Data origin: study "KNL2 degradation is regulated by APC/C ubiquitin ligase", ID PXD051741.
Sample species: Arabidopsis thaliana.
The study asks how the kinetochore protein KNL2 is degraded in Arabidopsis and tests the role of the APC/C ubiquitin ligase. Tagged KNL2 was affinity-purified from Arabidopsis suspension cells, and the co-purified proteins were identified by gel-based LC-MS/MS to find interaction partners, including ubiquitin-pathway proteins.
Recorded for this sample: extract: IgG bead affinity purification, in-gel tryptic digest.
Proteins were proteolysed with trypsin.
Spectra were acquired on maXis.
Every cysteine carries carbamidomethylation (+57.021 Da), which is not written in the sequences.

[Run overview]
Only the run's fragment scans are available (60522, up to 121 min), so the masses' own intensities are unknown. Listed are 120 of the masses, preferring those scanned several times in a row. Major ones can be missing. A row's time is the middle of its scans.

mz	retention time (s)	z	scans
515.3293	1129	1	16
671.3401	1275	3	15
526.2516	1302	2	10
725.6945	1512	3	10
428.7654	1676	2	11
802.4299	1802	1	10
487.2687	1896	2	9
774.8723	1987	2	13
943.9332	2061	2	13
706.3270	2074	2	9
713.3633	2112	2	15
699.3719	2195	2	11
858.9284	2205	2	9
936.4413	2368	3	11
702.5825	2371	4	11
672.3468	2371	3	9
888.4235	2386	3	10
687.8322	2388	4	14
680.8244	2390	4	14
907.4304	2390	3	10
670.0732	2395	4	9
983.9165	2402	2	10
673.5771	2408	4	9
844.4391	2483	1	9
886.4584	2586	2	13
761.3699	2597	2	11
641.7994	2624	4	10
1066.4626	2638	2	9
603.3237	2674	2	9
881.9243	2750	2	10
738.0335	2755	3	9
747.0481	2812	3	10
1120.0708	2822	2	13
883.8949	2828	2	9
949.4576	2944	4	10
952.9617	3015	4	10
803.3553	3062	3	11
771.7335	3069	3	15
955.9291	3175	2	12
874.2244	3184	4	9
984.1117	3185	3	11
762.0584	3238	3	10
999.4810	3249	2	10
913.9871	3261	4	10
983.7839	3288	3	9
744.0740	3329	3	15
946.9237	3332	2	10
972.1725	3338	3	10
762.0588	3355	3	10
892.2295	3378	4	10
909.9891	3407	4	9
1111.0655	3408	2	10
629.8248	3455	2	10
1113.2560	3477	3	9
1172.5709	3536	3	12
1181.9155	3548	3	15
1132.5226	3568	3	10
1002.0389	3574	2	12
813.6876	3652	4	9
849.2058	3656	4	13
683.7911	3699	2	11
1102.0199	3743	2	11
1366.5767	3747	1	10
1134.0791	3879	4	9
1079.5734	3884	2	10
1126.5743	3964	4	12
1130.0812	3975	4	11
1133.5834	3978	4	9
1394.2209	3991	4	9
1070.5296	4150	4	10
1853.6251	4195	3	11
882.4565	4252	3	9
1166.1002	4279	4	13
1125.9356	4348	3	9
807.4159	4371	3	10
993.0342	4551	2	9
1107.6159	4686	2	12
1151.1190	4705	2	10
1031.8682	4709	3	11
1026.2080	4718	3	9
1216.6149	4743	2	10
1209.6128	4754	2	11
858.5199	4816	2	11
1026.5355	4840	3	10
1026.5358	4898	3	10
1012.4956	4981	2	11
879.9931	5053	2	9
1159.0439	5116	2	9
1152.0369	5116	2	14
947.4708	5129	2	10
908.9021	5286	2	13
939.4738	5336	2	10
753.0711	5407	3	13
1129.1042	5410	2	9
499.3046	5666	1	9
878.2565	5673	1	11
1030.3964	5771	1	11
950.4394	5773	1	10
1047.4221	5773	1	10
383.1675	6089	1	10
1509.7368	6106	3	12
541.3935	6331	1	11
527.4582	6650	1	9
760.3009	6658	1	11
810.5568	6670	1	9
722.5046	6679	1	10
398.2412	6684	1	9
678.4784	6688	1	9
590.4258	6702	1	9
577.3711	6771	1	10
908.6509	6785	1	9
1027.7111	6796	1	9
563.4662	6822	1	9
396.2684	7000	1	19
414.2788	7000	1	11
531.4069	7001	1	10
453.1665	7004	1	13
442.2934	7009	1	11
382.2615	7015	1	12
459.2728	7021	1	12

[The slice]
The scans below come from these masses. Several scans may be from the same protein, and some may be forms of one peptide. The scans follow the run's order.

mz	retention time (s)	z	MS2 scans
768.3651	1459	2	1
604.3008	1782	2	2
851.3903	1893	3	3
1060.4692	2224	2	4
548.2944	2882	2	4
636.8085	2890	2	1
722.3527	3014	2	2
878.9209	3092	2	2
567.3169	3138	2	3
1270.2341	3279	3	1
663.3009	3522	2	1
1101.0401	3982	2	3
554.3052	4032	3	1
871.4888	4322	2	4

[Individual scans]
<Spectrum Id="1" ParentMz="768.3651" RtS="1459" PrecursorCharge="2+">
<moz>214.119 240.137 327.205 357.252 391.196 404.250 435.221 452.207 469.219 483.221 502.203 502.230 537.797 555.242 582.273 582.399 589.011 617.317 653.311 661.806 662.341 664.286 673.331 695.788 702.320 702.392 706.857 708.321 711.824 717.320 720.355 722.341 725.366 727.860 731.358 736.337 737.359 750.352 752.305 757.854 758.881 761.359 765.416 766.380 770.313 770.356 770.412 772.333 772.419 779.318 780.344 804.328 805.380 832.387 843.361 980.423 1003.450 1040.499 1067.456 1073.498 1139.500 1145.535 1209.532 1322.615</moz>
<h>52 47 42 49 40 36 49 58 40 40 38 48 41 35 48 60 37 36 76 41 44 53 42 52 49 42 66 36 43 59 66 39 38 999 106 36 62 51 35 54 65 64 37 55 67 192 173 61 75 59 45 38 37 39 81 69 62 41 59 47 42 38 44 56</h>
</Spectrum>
Assigned peaks:
772.33  y6
843.36  y7
980.42  y8
1067.46  y9
1209.53  y11
1322.62  y12
661.81  y12^2+
214.12  b2
327.21  b3
1040.50  b10
1145.54  y11-CH4SO
Interpretation: NVIAASHAEFSSM[+15.9949]R, probability 90%
Protein: Ubiquitin carboxyl-terminal hydrolase 14 (UBP14, Q8L6Y1)

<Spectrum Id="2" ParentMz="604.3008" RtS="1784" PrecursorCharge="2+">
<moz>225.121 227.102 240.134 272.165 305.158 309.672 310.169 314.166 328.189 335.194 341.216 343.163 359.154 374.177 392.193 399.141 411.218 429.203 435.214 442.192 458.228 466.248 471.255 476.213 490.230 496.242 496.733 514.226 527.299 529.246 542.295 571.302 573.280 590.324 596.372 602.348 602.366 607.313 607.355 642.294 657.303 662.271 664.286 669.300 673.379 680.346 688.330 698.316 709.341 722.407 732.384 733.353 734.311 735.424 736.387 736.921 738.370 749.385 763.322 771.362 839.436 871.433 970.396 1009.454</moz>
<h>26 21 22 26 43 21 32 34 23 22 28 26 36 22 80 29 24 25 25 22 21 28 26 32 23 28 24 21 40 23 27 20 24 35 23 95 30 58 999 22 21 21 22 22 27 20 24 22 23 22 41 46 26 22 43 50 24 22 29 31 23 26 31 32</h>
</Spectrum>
Assigned peaks:
490.23  y4
662.27  y6
763.32  y7
1009.45  y9
Interpretation: VVFVTGDGEER, probability 60%
Protein: Probable inactive purple acid phosphatase 9 (PAP9, Q9ZQ81), if the peptide is right

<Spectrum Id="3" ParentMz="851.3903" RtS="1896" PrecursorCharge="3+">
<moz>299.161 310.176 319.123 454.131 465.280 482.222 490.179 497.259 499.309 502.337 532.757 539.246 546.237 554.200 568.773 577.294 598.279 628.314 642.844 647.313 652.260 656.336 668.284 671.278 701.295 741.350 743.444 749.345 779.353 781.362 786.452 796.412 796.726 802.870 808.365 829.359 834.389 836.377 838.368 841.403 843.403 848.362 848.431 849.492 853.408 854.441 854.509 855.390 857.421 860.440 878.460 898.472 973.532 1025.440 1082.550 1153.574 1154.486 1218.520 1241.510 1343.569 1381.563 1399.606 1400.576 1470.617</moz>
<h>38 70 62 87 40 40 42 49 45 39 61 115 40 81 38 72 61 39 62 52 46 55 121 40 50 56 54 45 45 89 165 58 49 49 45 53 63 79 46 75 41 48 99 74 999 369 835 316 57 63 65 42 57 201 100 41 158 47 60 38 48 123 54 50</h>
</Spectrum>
Assigned peaks:
310.18  y2
539.25  y4
668.28  y5
781.36  y6
1025.44  y8
1154.49  y9
1241.51  y10
1399.61  y12
1470.62  y13
465.28  b4
796.41  b7
1082.55  b10
1153.57  b11
577.29  b11^2+
656.34  b13^2+
1381.56  y12-H2O
497.26  b9-H2O^2+
568.77  b11-NH3^2+
647.31  b13-H2O^2+
Interpretation: IITHETTTNAAGTSEDELENDYK, probability 99%
Protein: Conserved oligomeric Golgi complex subunit 2 (COG2, F4JRR1)

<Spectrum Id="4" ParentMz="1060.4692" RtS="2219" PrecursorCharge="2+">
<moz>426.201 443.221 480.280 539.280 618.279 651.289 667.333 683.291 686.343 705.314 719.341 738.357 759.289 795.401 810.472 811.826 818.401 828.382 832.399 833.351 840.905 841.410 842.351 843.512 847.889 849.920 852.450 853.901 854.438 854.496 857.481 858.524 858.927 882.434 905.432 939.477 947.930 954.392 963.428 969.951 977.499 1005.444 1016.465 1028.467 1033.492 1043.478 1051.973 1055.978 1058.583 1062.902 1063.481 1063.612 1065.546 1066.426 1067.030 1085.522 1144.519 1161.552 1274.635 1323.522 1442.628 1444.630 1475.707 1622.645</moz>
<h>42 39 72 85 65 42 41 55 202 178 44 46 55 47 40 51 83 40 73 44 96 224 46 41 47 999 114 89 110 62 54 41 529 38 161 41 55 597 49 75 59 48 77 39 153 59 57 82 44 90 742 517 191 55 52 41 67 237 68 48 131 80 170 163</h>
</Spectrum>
Assigned peaks:
651.29  y6
1323.52  y11
1622.65  y14
811.83  y14^2+
954.39  y17^2+
480.28  b5-H2O
1028.47  precursor-CH4SO^2+
Interpretation: VLPSTPSDWQNEDANSM[+15.9949]GR, probability 60%
Protein: Conserved oligomeric Golgi complex subunit 2 (COG2, F4JRR1), if the peptide is right

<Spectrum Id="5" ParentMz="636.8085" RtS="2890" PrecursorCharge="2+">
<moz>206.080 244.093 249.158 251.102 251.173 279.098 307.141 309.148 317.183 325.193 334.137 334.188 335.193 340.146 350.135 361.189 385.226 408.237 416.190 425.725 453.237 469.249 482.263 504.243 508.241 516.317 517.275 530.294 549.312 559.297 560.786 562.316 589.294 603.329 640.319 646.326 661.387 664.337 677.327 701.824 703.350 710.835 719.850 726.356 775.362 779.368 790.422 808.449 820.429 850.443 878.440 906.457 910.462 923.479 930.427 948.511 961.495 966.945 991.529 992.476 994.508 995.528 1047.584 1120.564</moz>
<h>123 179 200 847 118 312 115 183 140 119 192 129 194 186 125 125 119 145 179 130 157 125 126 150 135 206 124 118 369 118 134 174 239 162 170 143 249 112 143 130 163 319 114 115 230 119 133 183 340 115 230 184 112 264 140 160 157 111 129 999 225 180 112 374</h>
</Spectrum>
Assigned peaks:
335.19  y3
562.32  y5
661.39  y6
808.45  y7
923.48  y8
994.51  y9
279.10  b2
350.14  b3
317.18  y3-H2O
906.46  y8-NH3
453.24  y8-H2O^2+
251.10  a2
334.14  internal ADF
361.19  internal FVN
Interpretation: DYADFVNLSTK, probability 99%
Protein: Conserved oligomeric Golgi complex subunit 2 (COG2, F4JRR1)

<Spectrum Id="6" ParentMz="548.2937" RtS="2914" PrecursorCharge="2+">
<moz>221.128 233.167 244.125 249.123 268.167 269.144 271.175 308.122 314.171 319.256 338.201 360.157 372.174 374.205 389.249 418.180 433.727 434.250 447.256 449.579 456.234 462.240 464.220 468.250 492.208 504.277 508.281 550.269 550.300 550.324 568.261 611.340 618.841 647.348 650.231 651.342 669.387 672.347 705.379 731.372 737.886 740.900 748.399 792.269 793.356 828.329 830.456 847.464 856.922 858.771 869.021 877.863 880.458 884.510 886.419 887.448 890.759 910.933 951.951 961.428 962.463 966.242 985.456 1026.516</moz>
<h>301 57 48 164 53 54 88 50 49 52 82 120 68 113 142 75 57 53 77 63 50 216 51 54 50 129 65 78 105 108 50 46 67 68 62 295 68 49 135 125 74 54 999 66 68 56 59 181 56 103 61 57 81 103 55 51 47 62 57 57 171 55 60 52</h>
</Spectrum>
Assigned peaks:
389.25  y3
504.28  y4
651.34  y5
748.40  y6
847.46  y7
249.12  b2
271.18  y2-NH3
731.37  y6-NH3
221.13  a2
360.16  internal PFD
Interpretation: TFVPFDTLR, probability 99%
Protein: Conserved oligomeric Golgi complex subunit 2 (COG2, F4JRR1)

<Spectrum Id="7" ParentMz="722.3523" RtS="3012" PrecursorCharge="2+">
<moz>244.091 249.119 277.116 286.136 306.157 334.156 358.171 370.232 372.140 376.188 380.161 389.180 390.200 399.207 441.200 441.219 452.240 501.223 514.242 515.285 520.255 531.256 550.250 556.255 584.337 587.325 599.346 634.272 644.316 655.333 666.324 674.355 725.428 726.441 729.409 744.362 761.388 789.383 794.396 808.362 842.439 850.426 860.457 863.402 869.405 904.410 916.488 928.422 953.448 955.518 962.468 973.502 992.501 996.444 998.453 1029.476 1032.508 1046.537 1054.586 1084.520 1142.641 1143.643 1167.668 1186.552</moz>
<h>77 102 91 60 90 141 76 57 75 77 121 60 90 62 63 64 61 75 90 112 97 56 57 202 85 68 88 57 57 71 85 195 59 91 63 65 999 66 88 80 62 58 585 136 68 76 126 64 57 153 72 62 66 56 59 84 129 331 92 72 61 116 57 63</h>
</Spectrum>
Assigned peaks:
587.33  y5
674.36  y6
761.39  y7
860.46  y8
1046.54  y9
928.42  b8
744.36  y7-NH3
842.44  y8-H2O
380.16  b3-H2O
520.26  internal SFWV
Interpretation: YSFWVSSALNNR, probability 99%
Protein: Conserved oligomeric Golgi complex subunit 2 (COG2, F4JRR1)
Likely also present: FELVDQLTHLTK, 2+, precursor 722.39. Ions: b2 277.12, b3 390.20, y5 599.35, y8 955.52, y9 1054.59, y10 1167.67

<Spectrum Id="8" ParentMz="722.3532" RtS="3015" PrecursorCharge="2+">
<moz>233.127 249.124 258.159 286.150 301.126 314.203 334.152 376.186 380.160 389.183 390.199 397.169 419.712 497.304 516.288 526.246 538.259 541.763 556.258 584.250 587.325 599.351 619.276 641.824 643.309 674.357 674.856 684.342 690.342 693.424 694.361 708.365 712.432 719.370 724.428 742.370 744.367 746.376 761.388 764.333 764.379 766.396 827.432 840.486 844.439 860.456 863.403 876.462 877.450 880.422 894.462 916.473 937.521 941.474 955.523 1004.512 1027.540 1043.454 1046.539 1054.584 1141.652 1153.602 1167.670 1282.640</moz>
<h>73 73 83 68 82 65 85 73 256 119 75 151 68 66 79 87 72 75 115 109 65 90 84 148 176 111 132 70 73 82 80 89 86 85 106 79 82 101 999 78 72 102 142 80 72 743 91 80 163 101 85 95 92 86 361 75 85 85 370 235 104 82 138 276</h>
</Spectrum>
Same precursor as scan 7 and at about the same time. Shared peaks include that scan's y5, y6, y7, y8 and y9.
Assigned peaks:
516.29  y4
587.33  y5
674.36  y6
761.39  y7
860.46  y8
1046.54  y9
584.25  b4
744.37  y7-NH3
380.16  b3-H2O
556.26  a4
Interpretation: YSFWVSSALNNR, probability 99%
Protein: Conserved oligomeric Golgi complex subunit 2 (COG2, F4JRR1)
Likely also present: FELVDQLTHLTK, 2+, precursor 722.39. Ions: b3 390.20, y5 599.35, y6 712.43, y8 955.52, y9 1054.58, y10 1167.67

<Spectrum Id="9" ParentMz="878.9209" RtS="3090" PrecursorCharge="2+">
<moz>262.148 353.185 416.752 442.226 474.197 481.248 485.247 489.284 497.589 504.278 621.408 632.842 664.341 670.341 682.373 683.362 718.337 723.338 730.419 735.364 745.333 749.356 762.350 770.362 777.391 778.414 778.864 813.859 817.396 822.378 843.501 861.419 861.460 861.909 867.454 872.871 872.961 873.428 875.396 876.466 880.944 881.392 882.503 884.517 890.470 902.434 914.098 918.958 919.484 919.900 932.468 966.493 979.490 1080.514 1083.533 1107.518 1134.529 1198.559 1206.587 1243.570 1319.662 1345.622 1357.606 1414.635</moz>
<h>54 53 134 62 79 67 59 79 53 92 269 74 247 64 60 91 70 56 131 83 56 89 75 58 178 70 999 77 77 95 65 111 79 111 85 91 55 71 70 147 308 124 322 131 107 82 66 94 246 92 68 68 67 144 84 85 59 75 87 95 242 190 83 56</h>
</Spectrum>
Assigned peaks:
504.28  y4
867.45  y7
1083.53  y9
1198.56  y10
1345.62  y11
778.86  y13^2+
822.38  y14^2+
813.86  y14-NH3^2+
474.20  internal PNFD
Interpretation: LSPNFDSESYISELR, probability 99%
Protein: Conserved oligomeric Golgi complex subunit 2 (COG2, F4JRR1)

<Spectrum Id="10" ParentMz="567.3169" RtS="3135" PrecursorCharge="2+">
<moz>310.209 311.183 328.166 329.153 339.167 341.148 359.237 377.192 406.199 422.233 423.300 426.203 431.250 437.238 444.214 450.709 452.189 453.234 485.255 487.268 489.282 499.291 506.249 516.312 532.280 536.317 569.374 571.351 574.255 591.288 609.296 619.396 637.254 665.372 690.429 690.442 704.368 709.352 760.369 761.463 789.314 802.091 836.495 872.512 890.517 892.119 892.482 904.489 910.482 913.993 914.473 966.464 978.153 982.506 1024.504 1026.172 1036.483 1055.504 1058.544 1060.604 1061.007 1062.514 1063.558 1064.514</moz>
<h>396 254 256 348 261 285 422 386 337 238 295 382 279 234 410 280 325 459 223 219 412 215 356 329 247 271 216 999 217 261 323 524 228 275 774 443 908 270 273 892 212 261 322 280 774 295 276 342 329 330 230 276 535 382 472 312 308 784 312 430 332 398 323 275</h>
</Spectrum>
Assigned peaks:
359.24  y3
619.40  y5
690.43  y6
761.46  y7
890.52  y8
444.21  b5
489.28  y4-NH3
872.51  y8-H2O
437.24  y8-NH3^2+
426.20  b5-H2O
Interpretation: GSVEAALFALR, probability 99%
Protein: Conserved oligomeric Golgi complex subunit 2 (COG2, F4JRR1)

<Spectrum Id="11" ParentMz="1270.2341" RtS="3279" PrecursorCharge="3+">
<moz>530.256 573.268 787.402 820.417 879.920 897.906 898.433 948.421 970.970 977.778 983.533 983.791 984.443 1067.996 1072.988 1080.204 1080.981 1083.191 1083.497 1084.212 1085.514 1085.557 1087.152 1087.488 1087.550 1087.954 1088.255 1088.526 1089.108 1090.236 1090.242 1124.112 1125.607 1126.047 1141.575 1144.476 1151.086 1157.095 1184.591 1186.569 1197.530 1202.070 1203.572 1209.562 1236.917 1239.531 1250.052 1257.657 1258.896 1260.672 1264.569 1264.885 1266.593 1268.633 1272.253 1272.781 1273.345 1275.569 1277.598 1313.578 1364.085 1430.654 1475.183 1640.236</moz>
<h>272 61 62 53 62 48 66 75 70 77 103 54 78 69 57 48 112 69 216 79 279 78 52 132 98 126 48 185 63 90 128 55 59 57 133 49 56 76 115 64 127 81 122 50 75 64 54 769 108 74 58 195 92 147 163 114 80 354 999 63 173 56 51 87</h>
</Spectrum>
Assigned peaks:
530.26  y6
787.40  y9
1184.59  y13
879.92  y19^2+
573.27  b5
948.42  b8
898.43  y10-NH3
1087.49  y23-NH3^2+
1264.57  precursor-NH3^3+
Interpretation: ATDWVFNNPNASVSDMDVSSSNSAQTPAQSGLPDGGGK, probability 60%
Protein: Ubiquitin carboxyl-terminal hydrolase 14 (UBP14, Q8L6Y1), if the peptide is right

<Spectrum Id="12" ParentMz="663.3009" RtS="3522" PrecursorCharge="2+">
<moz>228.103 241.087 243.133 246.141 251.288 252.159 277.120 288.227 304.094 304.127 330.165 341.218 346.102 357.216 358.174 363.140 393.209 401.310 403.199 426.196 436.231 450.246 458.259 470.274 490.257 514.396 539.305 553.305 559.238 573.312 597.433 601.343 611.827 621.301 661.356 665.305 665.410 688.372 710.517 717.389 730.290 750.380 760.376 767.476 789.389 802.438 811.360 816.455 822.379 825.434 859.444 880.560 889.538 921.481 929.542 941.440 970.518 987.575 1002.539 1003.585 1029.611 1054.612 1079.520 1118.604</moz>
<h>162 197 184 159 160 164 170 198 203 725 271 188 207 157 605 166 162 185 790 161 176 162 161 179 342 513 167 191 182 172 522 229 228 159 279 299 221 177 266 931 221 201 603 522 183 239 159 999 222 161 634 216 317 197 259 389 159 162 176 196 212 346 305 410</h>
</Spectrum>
Assigned peaks:
450.25  y3
760.38  y5
859.44  y6
1079.52  y8
304.09  b3
Interpretation: DMGYVYFFQR, probability 90%
Protein: Ubiquitin carboxyl-terminal hydrolase 14 (UBP14, Q8L6Y1)

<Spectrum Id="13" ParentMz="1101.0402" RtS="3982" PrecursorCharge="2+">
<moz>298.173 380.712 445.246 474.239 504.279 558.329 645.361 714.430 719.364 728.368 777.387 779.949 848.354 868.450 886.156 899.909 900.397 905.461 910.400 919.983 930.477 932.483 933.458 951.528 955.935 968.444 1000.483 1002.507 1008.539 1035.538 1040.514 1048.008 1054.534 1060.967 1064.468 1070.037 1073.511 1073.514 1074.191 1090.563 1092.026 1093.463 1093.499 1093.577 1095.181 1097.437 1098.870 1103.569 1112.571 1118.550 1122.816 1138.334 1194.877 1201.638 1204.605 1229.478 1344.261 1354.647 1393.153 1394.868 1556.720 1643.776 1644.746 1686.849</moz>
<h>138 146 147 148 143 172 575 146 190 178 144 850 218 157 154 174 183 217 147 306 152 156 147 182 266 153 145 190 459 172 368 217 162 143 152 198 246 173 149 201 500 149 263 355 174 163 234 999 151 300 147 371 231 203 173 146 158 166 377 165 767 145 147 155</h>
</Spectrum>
Assigned peaks:
504.28  y4
1556.72  y13
1643.78  y14
298.17  b3
445.25  b4
558.33  b5
645.36  b6
1118.55  b10
1000.48  y17-NH3^2+
1090.56  a10
1092.03  precursor-H2O^2+
Interpretation: PSLFLSPNFDSESYISELR, probability 75%
Protein: Conserved oligomeric Golgi complex subunit 2 (COG2, F4JRR1), if the peptide is right

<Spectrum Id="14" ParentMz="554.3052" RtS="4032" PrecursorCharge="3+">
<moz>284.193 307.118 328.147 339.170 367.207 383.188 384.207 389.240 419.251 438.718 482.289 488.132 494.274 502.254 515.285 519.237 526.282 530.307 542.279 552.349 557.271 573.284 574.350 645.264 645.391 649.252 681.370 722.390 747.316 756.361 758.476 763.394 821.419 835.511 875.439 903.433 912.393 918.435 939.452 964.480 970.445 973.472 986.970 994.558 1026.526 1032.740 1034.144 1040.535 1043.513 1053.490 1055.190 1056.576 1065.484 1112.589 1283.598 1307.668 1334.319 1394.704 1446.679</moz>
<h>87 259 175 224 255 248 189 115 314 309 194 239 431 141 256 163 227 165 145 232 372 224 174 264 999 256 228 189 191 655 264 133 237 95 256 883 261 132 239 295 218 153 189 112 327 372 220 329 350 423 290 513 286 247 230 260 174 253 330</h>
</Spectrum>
Assigned peaks:
574.35  y5
645.39  y6
758.48  y7
494.27  b5
756.36  b7
903.43  b8
875.44  a8
Interpretation: SGLHVFDFLANSILK, probability 90%
Protein: Conserved oligomeric Golgi complex subunit 2 (COG2, F4JRR1)

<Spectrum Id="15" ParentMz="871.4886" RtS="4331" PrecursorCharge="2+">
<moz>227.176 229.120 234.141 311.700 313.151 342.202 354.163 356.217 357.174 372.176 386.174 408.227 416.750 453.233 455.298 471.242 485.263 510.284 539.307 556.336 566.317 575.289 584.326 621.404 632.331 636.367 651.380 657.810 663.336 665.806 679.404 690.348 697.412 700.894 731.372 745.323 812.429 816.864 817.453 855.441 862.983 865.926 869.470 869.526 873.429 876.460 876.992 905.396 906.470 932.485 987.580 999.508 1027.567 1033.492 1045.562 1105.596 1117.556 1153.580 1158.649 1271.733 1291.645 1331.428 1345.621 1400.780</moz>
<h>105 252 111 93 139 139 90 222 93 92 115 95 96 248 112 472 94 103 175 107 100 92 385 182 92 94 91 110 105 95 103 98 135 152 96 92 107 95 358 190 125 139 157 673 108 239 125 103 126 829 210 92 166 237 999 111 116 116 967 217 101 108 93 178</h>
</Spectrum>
Assigned peaks:
234.14  y2
817.45  y7
932.49  y8
1045.56  y9
1158.65  y10
1271.73  y11
636.37  y11^2+
1400.78  y12
700.89  y12^2+
229.12  b2
342.20  b3
471.24  b4
584.33  b5
697.41  b6
1027.57  y9-H2O
453.23  b4-H2O
566.32  b5-H2O
679.40  b6-H2O
556.34  a5
862.98  precursor-NH3^2+
227.18  internal LL
356.22  internal LEL
Interpretation: EVLELLLDTFHVVSK, probability 99%
Protein: Conserved oligomeric Golgi complex subunit 2 (COG2, F4JRR1)

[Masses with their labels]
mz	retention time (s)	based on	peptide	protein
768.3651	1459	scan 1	NVIAASHAEFSSM[+15.9949]R	UBP14
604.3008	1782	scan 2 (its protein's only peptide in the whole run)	VVFVTGDGEER (uncertain)	PAP9, if the peptide is right (rests on one peptide)
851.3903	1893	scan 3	IITHETTTNAAGTSEDELENDYK	COG2
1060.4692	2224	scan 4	VLPSTPSDWQNEDANSM[+15.9949]GR (uncertain)	COG2, if the peptide is right
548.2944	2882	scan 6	TFVPFDTLR	COG2
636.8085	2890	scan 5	DYADFVNLSTK	COG2
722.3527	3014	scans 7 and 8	YSFWVSSALNNR	COG2
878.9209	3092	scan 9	LSPNFDSESYISELR	COG2
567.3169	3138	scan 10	GSVEAALFALR	COG2
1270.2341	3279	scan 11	ATDWVFNNPNASVSDMDVSSSNSAQTPAQSGLPDGGGK (uncertain)	UBP14, if the peptide is right
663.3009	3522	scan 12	DMGYVYFFQR	UBP14
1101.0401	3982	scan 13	PSLFLSPNFDSESYISELR (uncertain)	COG2, if the peptide is right
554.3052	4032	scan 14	SGLHVFDFLANSILK	COG2
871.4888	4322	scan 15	EVLELLLDTFHVVSK	COG2

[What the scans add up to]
- Scans 1 and 12: 2 peptides of Ubiquitin carboxyl-terminal hydrolase 14 (UBP14, Q8L6Y1). These scans cover residues 399-412 and 786-795 of its 797 residues. Scan 11 may belong here too.
- Scans 3, 5, 6, 7, 8, 9, 10, 14 and 15: 8 peptides of Conserved oligomeric Golgi complex subunit 2 (COG2, F4JRR1). These scans cover residues 39-62, 83-93, 120-130, 144-158, 296-318, 340-354 and 496-507 of its 756 residues. Scans 4 and 13 may belong here too.